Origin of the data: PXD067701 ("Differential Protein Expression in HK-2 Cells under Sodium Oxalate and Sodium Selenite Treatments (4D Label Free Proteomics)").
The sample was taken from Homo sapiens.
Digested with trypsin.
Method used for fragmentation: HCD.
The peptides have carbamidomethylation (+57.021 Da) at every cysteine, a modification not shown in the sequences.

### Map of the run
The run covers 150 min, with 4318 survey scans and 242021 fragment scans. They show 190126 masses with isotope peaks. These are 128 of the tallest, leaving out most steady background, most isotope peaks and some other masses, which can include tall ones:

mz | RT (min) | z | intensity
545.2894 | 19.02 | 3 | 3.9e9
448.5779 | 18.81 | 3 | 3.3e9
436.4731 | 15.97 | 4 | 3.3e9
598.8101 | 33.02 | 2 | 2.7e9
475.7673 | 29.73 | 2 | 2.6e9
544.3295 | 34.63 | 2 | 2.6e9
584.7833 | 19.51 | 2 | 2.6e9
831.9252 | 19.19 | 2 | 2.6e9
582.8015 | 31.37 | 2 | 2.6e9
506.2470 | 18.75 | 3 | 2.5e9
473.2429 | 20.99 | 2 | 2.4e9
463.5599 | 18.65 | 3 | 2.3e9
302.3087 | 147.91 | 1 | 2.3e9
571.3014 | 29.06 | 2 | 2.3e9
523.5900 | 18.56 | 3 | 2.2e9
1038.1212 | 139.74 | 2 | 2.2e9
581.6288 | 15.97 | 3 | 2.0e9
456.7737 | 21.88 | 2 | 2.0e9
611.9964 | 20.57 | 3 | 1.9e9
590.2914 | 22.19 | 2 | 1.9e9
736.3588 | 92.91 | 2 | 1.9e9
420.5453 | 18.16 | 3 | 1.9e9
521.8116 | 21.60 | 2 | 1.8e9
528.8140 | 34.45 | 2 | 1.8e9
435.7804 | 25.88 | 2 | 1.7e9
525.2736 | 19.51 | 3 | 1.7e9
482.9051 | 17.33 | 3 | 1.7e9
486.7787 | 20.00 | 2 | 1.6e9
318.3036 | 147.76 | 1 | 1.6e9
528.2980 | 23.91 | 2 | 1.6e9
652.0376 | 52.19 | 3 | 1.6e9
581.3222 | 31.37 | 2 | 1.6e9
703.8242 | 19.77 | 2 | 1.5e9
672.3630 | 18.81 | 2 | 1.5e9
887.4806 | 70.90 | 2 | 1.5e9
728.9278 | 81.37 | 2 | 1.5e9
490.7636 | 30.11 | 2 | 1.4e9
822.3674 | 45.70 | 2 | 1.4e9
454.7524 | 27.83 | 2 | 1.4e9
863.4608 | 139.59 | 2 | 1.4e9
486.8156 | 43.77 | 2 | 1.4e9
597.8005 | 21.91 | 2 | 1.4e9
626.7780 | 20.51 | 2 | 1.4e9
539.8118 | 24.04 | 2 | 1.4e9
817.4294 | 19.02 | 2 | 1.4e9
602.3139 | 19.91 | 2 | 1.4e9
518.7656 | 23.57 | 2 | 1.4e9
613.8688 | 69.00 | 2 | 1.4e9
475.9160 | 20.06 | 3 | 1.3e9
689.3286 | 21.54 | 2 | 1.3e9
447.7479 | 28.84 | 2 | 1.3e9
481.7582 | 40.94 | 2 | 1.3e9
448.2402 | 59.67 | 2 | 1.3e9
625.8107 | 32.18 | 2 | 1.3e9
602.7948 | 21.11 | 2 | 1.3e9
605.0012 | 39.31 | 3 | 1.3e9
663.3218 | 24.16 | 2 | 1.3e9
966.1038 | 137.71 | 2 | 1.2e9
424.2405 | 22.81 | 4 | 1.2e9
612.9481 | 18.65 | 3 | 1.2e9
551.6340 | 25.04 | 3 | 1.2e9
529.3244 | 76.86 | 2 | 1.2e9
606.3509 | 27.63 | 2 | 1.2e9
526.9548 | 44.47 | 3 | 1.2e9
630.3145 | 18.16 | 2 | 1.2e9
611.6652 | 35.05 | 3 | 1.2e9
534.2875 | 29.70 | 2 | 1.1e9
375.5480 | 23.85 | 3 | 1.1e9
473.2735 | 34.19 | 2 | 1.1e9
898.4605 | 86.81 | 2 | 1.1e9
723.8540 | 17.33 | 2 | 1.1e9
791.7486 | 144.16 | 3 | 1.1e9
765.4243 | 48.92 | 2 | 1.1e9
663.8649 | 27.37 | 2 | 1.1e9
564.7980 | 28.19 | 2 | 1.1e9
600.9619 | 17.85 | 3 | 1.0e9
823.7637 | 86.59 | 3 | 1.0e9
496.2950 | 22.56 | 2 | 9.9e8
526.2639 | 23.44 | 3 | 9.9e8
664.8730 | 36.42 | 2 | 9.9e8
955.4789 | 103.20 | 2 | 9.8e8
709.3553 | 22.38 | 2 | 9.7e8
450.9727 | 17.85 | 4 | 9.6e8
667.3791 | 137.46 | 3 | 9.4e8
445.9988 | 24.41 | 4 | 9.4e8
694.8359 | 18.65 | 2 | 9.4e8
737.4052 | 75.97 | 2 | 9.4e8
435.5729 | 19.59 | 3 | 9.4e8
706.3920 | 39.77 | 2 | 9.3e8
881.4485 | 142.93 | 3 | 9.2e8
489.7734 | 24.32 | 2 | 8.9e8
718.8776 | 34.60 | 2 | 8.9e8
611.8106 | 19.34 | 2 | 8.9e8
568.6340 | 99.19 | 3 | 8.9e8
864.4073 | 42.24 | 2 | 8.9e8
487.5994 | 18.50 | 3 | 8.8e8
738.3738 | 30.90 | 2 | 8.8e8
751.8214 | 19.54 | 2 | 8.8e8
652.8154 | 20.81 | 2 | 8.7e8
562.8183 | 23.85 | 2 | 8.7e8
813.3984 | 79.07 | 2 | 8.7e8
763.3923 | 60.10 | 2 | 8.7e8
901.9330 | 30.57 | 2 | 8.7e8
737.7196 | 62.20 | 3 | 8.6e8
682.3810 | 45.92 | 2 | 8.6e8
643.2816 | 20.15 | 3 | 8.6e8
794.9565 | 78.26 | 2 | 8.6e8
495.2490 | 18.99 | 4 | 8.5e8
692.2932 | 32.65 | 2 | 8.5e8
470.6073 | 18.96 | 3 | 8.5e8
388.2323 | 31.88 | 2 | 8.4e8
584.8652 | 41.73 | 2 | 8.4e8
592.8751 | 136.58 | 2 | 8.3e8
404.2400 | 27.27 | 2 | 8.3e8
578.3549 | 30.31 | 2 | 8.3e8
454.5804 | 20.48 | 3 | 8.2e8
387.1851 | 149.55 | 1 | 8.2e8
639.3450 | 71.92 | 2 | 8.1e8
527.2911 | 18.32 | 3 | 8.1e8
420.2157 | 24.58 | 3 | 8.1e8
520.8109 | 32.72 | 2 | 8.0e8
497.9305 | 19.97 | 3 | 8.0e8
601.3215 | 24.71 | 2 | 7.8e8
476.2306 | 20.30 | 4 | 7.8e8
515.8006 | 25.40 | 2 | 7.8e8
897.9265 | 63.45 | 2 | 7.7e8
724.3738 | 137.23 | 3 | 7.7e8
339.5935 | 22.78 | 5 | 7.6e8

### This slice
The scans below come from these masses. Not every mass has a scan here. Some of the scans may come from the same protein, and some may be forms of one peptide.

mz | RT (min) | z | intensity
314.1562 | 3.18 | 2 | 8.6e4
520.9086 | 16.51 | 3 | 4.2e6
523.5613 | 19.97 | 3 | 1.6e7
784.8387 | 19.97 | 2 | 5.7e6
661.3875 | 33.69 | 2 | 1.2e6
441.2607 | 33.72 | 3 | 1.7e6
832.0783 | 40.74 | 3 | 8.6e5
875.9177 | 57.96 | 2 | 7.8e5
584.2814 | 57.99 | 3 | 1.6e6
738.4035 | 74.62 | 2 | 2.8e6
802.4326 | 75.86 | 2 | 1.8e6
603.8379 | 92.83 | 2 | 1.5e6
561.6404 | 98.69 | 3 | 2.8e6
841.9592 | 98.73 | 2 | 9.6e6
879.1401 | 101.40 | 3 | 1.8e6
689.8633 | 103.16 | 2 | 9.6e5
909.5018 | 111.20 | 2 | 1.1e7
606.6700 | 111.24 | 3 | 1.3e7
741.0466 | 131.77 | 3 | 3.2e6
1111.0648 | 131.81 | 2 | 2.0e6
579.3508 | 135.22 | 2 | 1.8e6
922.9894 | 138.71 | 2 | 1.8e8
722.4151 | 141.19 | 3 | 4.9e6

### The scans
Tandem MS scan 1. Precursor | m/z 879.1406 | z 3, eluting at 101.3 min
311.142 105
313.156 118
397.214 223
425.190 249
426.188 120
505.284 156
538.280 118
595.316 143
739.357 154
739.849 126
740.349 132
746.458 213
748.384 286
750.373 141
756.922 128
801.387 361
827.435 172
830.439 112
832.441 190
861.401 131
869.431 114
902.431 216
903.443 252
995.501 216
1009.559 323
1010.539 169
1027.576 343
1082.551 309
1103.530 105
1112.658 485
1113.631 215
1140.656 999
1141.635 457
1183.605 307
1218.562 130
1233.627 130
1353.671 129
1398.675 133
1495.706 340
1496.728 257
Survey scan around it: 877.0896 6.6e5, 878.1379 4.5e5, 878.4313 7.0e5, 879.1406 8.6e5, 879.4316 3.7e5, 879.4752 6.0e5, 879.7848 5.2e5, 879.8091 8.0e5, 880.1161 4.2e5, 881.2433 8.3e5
Likeliest peptide: SMLRPLELSLPSQTSYSENEILK
Confidence: 90%
Other contenders: none in contention
From: Uveal autoantigen with coiled-coil domains and ankyrin repeats (UACA, Q9BZF9)
Annotation: [(1140.656, "b10"), (1027.576, "b9"), (1495.706, "y13"), (1009.559, "b9-H2O"), (1082.551, "y9"), (1183.605, "y10"), (995.501, "y8"), (832.441, "y7"), (827.435, "b7"), (1010.539, "b9-NH3"), (505.284, "b9-H2O++"), (739.357, "y13-H2O++"), (1398.675, "y12"), (740.349, "y13-NH3++ isotope"), (739.849, "y13-NH3++")]

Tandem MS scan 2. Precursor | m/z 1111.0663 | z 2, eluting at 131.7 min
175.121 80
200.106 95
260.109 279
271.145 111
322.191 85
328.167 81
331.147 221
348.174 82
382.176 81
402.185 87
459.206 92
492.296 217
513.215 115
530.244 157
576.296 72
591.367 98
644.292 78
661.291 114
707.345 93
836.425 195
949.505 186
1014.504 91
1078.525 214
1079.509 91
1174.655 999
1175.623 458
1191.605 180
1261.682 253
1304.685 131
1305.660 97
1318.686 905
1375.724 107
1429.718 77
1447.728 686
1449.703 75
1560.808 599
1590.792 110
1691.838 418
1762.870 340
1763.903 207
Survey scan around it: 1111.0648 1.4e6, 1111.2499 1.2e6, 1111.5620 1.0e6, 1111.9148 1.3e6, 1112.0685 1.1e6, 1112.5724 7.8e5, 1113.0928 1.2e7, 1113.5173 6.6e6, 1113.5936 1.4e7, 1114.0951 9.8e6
Likeliest peptide: MQAQAMLEGSPQLNMVGLFR
Confidence: 99%
Other contenders: none in contention
From: Mitochondrial adenyl nucleotide antiporter SLC25A24 (SLC25A24, Q6NUK1)
Annotation: [(1174.655, "y10"), (1318.686, "y12"), (1447.728, "y13"), (1560.808, "y14"), (260.109, "b2"), (1261.682, "y11"), (331.147, "b3"), (492.296, "y4"), (530.244, "b5"), (513.215, "b5-NH3"), (661.291, "b6"), (591.367, "y5"), (200.106, "internal QA"), (459.206, "b4"), (402.185, "internal AQAM"), (322.191, "y2"), (175.121, "y1"), (1429.718, "y13-H2O")]
Apparently also in the isolation window: IVKPNGEKPDEFESGISQALLELEMNSDLK/3 at m/z 1110.91, with y6 707.345, y9 1078.525, y10 1191.605, y11 1304.685, y12 1375.724

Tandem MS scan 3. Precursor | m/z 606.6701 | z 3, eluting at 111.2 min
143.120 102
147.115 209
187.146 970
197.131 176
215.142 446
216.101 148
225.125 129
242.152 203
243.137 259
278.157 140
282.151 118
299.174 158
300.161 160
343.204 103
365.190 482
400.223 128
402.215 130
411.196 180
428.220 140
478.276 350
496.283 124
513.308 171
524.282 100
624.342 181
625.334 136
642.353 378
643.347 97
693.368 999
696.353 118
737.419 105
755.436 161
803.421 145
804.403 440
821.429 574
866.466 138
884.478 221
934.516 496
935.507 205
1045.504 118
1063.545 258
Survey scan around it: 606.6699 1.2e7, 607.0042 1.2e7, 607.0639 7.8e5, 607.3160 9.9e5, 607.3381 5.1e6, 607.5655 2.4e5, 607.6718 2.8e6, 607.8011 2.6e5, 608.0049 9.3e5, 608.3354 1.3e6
Likeliest peptide: TLQGLEIELQSQLSMK
Confidence: 85%
Other contenders: TIQGLEIELQSQLSMK (10%)
From: Keratin, type I cytoskeletal 19 (KRT19, P08727) (or a close relative)
Annotation (top candidate): [(693.368, "y6"), (187.146, "a2"), (821.429, "y7"), (934.516, "y8"), (365.190, "y3"), (215.142, "b2"), (804.403, "y7-NH3"), (642.353, "b6"), (478.276, "y4"), (243.137, "internal LE"), (1063.545, "y9"), (884.478, "b8"), (147.115, "y1"), (242.152, "internal LQ"), (624.342, "b6-H2O"), (197.131, "b2-H2O"), (513.308, "b5"), (755.436, "b7"), (300.161, "internal GLE"), (299.174, "internal LQG"), (216.101, "internal QS"), (803.421, "y7-H2O"), (278.157, "y2"), (428.220, "internal QGLE"), (866.466, "b8-H2O"), (625.334, "b6-NH3"), (402.215, "y7-H2O++"), (225.125, "internal LE-H2O"), (400.223, "b4"), (496.283, "b5-NH3"), (737.419, "b7-H2O"), (343.204, "b3")]

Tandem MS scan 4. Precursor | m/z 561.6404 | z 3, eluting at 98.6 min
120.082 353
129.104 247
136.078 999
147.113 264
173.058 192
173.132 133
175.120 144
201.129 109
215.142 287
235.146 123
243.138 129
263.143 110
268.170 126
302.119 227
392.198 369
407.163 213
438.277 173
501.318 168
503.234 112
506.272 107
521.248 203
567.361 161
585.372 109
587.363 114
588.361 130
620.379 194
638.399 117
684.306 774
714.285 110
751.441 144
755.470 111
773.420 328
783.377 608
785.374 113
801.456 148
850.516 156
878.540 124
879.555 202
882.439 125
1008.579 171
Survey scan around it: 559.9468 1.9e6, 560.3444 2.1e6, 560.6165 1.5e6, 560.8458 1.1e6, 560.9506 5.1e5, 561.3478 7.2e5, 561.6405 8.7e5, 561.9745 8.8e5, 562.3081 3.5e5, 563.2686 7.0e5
Likeliest peptide: LPAVGISYVVYENMK
Confidence: 99%
Other contenders: none in contention
From: Mitochondrial adenyl nucleotide antiporter SLC25A24 (SLC25A24, Q6NUK1)
Annotation: [(136.078, "Y immonium"), (684.306, "y5"), (783.377, "y6"), (392.198, "y3"), (147.113, "y1"), (129.104, "y1-H2O"), (521.248, "y4"), (620.379, "b7-H2O"), (438.277, "b5"), (801.456, "b8"), (268.170, "internal PAV"), (882.439, "y7"), (235.146, "internal YV-CO"), (638.399, "b7"), (503.234, "y4-H2O"), (263.143, "internal YV")]

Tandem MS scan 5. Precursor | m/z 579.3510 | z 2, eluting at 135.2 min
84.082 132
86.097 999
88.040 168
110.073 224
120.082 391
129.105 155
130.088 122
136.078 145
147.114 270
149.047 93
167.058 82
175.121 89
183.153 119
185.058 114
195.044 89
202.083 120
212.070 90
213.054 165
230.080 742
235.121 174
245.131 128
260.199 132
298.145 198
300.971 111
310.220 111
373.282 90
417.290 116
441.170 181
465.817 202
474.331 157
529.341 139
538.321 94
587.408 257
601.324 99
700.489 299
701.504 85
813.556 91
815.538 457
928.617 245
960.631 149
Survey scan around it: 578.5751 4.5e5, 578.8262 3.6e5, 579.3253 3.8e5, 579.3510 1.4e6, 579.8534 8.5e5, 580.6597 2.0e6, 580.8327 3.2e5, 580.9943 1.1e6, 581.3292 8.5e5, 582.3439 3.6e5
Likeliest peptide: DNLDILTLLK
Confidence: 99%
Other contenders: none in contention
From: Uveal autoantigen with coiled-coil domains and ankyrin repeats (UACA, Q9BZF9)
Annotation: [(86.097, "L/I immonium"), (230.080, "b2"), (815.538, "y7"), (700.489, "y6"), (147.114, "y1"), (587.408, "y5"), (928.617, "y8"), (441.170, "b4-NH3"), (88.040, "a1"), (213.054, "b2-NH3"), (474.331, "y4"), (129.105, "y1-H2O"), (260.199, "y2"), (84.082, "K-NH3 immonium"), (130.088, "y1-NH3"), (202.083, "a2"), (212.070, "b2-H2O"), (373.282, "y3")]

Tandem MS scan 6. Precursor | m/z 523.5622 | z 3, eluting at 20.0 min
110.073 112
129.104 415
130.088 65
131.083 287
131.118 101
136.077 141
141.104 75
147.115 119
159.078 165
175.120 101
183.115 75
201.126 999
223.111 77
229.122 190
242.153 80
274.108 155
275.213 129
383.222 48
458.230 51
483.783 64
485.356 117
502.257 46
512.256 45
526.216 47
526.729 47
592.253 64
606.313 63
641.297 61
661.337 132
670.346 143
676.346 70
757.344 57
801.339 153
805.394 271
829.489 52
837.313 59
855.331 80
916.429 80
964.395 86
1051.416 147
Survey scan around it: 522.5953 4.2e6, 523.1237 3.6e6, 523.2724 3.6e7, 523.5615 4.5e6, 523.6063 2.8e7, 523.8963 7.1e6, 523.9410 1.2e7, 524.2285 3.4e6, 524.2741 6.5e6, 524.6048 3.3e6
Likeliest peptide: SADLMSYCEEHAR
Confidence: 99%
Other contenders: none in contention
From: Guanine nucleotide-binding protein G(I)/G(S)/G(O) subunit gamma-12 (GNG12, Q9UBI6)
Annotation: [(131.083, "a2"), (159.078, "b2"), (274.108, "b3"), (801.339, "y6"), (1051.416, "y8"), (136.077, "Y immonium"), (110.073, "H immonium"), (175.120, "y1"), (964.395, "y7"), (641.297, "y5"), (383.222, "y3"), (526.216, "y8++"), (512.256, "y4")]

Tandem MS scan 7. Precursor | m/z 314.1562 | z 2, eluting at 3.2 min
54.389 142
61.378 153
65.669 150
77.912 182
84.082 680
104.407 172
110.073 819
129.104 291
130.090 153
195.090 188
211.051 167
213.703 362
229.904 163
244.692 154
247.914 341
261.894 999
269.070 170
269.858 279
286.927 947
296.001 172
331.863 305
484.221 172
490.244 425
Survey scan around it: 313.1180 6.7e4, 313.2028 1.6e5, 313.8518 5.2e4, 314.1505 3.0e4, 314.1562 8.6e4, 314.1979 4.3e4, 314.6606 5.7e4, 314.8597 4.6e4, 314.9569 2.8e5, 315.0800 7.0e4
Likeliest peptide: HGGSGGR
Confidence: 35%
Other contenders: something unlisted (65%)
From: Keratin, type I cytoskeletal 19 (KRT19, P08727) (or a close relative), if the peptide is right
Annotation: [(110.073, "H immonium"), (490.244, "y6"), (195.090, "b2")]

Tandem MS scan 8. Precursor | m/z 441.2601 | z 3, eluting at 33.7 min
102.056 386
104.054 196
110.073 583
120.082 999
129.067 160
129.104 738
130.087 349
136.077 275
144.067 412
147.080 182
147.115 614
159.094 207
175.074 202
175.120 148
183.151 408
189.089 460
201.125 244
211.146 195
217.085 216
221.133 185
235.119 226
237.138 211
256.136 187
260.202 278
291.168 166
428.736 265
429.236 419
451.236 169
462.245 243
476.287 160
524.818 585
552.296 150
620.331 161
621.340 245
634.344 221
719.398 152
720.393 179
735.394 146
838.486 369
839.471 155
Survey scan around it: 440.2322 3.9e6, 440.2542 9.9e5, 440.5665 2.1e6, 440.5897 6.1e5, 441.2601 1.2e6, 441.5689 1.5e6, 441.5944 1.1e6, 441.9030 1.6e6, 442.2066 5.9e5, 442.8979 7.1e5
Likeliest peptide: SSVPLAEHLQIK
Confidence: 99%
Other contenders: none in contention
From: Uveal autoantigen with coiled-coil domains and ankyrin repeats (UACA, Q9BZF9)
Annotation: [(129.104, "y1-H2O"), (147.115, "y1"), (524.818, "y9++"), (110.073, "H immonium"), (102.056, "E immonium"), (838.486, "y7"), (130.087, "y1-NH3"), (260.202, "y2"), (175.074, "b2"), (256.136, "b3-H2O"), (147.080, "a2"), (451.236, "internal LAEH"), (476.287, "y8++")]

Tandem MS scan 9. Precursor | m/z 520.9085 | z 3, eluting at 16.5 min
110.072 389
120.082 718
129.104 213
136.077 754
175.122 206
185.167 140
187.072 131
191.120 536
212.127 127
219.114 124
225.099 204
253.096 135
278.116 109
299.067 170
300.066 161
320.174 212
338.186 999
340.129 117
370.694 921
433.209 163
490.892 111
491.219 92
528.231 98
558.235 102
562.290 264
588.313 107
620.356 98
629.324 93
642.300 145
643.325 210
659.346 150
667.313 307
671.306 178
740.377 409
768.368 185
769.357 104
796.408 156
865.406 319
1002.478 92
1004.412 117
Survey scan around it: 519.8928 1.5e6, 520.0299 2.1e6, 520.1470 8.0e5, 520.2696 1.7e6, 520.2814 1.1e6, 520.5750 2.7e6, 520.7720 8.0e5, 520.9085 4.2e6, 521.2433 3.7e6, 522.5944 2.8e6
Likeliest peptide: YNCPTEHADLQGR
Confidence: 85%
Other contenders: something unlisted (15%)
From: Uveal autoantigen with coiled-coil domains and ankyrin repeats (UACA, Q9BZF9)
Annotation: [(136.077, "Y immonium"), (110.072, "H immonium"), (562.290, "y10++"), (175.122, "y1"), (796.408, "y7"), (659.346, "y6"), (642.300, "y11++"), (278.116, "b2"), (588.313, "y5")]

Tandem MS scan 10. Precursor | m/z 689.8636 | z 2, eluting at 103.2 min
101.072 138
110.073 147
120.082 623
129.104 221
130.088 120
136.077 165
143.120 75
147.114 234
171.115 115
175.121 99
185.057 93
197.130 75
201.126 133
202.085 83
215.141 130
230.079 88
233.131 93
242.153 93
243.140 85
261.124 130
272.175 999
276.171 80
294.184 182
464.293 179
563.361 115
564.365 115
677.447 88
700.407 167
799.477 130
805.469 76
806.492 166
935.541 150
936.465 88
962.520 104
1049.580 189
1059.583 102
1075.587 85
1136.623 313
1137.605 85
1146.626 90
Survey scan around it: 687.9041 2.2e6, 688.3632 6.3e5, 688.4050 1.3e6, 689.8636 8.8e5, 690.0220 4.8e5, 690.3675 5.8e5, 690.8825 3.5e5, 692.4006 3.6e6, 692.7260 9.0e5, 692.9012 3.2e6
Likeliest peptide: GDFPYVSILDPR
Confidence: 99%
Other contenders: none in contention
From: UBX domain-containing protein 7 (UBXN7, O94888)
Annotation: [(272.175, "y2"), (120.082, "F immonium"), (700.407, "y6"), (136.077, "Y immonium"), (799.477, "y7"), (1059.583, "y9"), (175.121, "y1")]

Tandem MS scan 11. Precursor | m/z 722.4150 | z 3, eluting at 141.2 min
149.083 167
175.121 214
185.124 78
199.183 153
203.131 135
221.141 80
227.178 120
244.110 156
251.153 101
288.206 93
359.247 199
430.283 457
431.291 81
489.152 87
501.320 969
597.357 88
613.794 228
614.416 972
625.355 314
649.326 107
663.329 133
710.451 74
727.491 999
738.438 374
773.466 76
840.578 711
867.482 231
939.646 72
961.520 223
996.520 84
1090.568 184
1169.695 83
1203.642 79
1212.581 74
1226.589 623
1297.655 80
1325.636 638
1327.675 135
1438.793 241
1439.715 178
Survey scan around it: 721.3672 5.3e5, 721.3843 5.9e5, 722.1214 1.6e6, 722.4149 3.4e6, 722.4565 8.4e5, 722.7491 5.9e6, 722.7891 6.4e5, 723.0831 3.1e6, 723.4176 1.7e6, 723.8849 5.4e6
Likeliest peptide: IHFGGLIEEDDVILLAAALR
Confidence: 99%
Other contenders: none in contention
From: Monofunctional C1-tetrahydrofolate synthase, mitochondrial (MTHFD1L, Q6UB35)
Annotation: [(727.491, "y7"), (501.320, "y5"), (840.578, "y8"), (1226.589, "b11"), (430.283, "y4"), (738.438, "b7"), (625.355, "b6"), (867.482, "b8"), (613.794, "b11++"), (175.121, "y1"), (359.247, "y3"), (199.183, "internal LI-CO"), (663.329, "b12++"), (227.178, "internal LI"), (251.153, "b2"), (288.206, "y2"), (597.357, "a6"), (489.152, "internal EEDD"), (996.520, "b9"), (1169.695, "y11"), (939.646, "y9")]

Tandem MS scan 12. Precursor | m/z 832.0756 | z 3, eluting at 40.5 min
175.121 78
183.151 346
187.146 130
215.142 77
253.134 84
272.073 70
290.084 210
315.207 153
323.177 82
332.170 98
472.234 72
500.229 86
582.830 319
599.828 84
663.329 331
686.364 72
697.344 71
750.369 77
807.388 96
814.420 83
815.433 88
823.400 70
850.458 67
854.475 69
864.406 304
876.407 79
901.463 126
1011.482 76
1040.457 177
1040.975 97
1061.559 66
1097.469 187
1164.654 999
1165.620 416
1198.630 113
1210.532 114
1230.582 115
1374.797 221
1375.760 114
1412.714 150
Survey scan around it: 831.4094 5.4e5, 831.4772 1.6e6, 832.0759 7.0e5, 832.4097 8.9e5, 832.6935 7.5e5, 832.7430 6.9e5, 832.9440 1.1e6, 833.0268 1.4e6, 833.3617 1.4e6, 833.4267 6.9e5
Likeliest peptide: TLSISNQYGDDEVTHTLQTESR
Confidence: 35%
Other contenders: something unlisted (65%)
From: Rhotekin (RTKN, Q9BST9), if the peptide is right
Annotation: [(1040.457, "y18++"), (187.146, "a2"), (175.121, "y1"), (215.142, "b2")]

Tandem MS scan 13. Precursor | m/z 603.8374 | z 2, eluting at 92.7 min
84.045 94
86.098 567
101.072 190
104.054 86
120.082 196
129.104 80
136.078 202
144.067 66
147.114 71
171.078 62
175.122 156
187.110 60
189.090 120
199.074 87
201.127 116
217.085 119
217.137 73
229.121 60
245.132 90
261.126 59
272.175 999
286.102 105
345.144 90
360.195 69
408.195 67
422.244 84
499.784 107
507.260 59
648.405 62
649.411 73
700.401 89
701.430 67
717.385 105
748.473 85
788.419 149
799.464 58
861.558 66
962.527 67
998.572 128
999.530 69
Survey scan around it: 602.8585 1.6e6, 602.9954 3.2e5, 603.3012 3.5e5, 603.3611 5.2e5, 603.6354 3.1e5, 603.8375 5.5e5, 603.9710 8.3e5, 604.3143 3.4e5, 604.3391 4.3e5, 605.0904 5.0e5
Against scan 10, this peptide measures about 172.05 Da lighter. Recurring here: that scan's y1, y2, y6 and y7.
Likeliest peptide: FPYVSILDPR
Confidence: 98%
Other contenders: none in contention
From: UBX domain-containing protein 7 (UBXN7, O94888)
Annotation: [(272.175, "y2"), (86.098, "L/I immonium"), (136.078, "Y immonium"), (120.082, "F immonium"), (175.122, "y1"), (245.132, "b2"), (700.401, "y6"), (217.137, "a2"), (360.195, "internal PYV"), (408.195, "b3"), (962.527, "y8"), (187.110, "internal VS"), (229.121, "internal LD"), (261.126, "internal PY"), (507.260, "b4"), (799.464, "y7")]

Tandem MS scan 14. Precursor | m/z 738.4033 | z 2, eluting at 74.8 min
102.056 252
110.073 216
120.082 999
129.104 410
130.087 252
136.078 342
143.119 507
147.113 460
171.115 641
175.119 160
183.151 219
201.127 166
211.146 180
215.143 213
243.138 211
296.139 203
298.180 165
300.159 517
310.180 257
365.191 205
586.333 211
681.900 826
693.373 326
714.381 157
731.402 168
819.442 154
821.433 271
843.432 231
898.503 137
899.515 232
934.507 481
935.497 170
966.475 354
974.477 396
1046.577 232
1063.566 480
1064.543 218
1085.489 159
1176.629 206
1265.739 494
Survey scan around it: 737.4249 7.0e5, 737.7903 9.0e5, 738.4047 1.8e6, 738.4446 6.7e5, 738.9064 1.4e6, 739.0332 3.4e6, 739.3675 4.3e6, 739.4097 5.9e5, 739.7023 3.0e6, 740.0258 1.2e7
Relative to scan 3, this peptide measures about 342.20 Da lighter. Recurring here: that scan's y1, y3, y6, y7, y8 and y9. Shifted by that mass: scan 3's b5 to 171.115 (b2 here), b6 to 300.159 (b3 here).
Likeliest peptide: GLEIELQSQLSMK
Confidence: 99%
Other contenders: none in contention
From: Keratin, type I cytoskeletal 19 (KRT19, P08727) (or a close relative)
Annotation: [(171.115, "b2"), (300.159, "b3"), (143.119, "a2"), (934.507, "y8"), (1063.566, "y9"), (147.113, "y1"), (129.104, "y1-H2O"), (693.373, "y6"), (821.433, "y7"), (102.056, "E immonium"), (130.087, "y1-NH3"), (1176.629, "y10"), (365.191, "y3")]

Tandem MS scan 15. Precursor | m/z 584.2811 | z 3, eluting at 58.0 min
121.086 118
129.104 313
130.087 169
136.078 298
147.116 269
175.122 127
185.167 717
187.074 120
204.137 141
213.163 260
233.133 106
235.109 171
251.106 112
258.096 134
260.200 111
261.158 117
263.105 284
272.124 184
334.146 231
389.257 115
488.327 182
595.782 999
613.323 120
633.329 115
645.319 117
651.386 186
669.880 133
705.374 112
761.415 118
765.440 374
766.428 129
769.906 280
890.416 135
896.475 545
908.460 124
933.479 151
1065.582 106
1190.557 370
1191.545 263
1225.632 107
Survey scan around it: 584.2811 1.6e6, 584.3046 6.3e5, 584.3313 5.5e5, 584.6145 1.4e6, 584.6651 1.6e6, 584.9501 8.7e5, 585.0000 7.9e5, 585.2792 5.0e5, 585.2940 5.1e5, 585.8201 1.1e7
Likeliest peptide: GAFDAVPCYHWSVGGK
Confidence: 90%
Other contenders: none in contention
From: Monofunctional C1-tetrahydrofolate synthase, mitochondrial (MTHFD1L, Q6UB35)
Annotation: [(595.782, "y10++"), (1190.557, "y10"), (129.104, "y1-H2O"), (136.078, "Y immonium"), (147.116, "y1"), (334.146, "internal AFD"), (130.087, "y1-NH3"), (933.479, "y8"), (204.137, "y2"), (645.319, "y11++"), (261.158, "y3")]

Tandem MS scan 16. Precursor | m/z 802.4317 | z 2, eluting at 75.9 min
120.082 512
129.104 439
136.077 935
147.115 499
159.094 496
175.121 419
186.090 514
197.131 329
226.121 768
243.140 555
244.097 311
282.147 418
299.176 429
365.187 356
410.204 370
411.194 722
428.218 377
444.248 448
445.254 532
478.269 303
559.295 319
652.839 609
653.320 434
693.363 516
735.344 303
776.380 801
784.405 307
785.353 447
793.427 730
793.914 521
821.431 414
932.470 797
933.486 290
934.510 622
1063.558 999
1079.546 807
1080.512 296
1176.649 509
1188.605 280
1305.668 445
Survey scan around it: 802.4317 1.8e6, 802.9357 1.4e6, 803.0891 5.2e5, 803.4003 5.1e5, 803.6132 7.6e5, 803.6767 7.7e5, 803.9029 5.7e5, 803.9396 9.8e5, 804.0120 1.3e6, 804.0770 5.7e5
Compared with scan 14, the neutral mass is about 128.06 Da heavier. The peaks in common include scan 14's y1, y3, y6, y7, y8, y9 and y10. Moved by the same mass: that scan's b2 to 299.176 (b3 here), b3 to 428.218 (b4 here).
Likeliest peptide: QGLEIELQSQLSMK
Confidence: 99%
Other contenders: none in contention
From: Keratin, type I cytoskeletal 19 (KRT19, P08727) (or a close relative)
Annotation: [(1063.558, "y9"), (793.427, "p-H2O++"), (411.194, "b4-NH3"), (934.510, "y8"), (793.914, "p-NH3++"), (693.363, "y6"), (186.090, "b2"), (1176.649, "y10"), (147.115, "y1"), (1305.668, "y11"), (129.104, "y1-H2O"), (653.320, "b6-NH3"), (299.176, "b3"), (282.147, "b3-NH3"), (821.431, "y7"), (428.218, "b4"), (410.204, "b4-H2O"), (365.187, "y3"), (478.269, "y4")]

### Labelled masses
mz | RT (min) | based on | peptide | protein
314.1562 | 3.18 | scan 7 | HGGSGGR (only a guess) | KRT19 (or a close relative), if the peptide is right
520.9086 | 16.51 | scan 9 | YNCPTEHADLQGR | UACA
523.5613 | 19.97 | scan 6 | SADLMSYCEEHAR | GNG12
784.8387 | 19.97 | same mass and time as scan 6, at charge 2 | SADLMSYCEEHAR | GNG12
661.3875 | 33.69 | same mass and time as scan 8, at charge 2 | SSVPLAEHLQIK | UACA
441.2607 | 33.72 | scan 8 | SSVPLAEHLQIK | UACA
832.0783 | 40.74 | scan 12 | TLSISNQYGDDEVTHTLQTESR (only a guess) | RTKN, if the peptide is right
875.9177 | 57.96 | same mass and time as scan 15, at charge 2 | GAFDAVPCYHWSVGGK | MTHFD1L
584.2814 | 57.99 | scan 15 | GAFDAVPCYHWSVGGK | MTHFD1L
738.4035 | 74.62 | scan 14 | GLEIELQSQLSMK | KRT19 (or a close relative)
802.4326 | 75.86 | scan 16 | QGLEIELQSQLSMK | KRT19 (or a close relative)
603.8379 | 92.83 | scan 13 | FPYVSILDPR | UBXN7
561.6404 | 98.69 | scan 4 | LPAVGISYVVYENMK | SLC25A24
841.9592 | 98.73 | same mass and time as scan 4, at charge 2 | LPAVGISYVVYENMK | SLC25A24
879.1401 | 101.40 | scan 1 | SMLRPLELSLPSQTSYSENEILK | UACA
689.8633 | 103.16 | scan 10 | GDFPYVSILDPR | UBXN7
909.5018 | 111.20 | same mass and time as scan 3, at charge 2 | TLQGLEIELQSQLSMK | KRT19 (or a close relative)
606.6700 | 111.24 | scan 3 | TLQGLEIELQSQLSMK | KRT19 (or a close relative)
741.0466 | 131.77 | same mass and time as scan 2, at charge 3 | MQAQAMLEGSPQLNMVGLFR | SLC25A24
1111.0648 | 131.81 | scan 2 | MQAQAMLEGSPQLNMVGLFR | SLC25A24
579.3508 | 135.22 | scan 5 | DNLDILTLLK | UACA
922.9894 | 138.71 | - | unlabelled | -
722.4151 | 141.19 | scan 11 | IHFGGLIEEDDVILLAAALR | MTHFD1L

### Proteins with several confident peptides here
- Scans 1, 5, 8 and 9: 4 peptides of Uveal autoantigen with coiled-coil domains and ankyrin repeats (UACA, Q9BZF9). These scans cover residues 123-135, 244-253, 421-443 and 1162-1173 of its 1416 residues.
- Scans 2 and 4: 2 peptides of Mitochondrial adenyl nucleotide antiporter SLC25A24 (SLC25A24, Q6NUK1). These scans cover residues 413-432 and 455-469 of its 477 residues.
- Scans 3, 14 and 16: 3 peptides of Keratin, type I cytoskeletal 19 (KRT19, P08727). These scans cover residues 302-317 of its 400 residues. Each could also come from a close relative. Scan 7 may belong here too.
- Scans 10 and 13: 2 peptides of UBX domain-containing protein 7 (UBXN7, O94888). These scans cover residues 223-234 of its 489 residues.
- Scans 11 and 15: 2 peptides of Monofunctional C1-tetrahydrofolate synthase, mitochondrial (MTHFD1L, Q6UB35). These scans cover residues 307-326 and 821-836 of its 978 residues.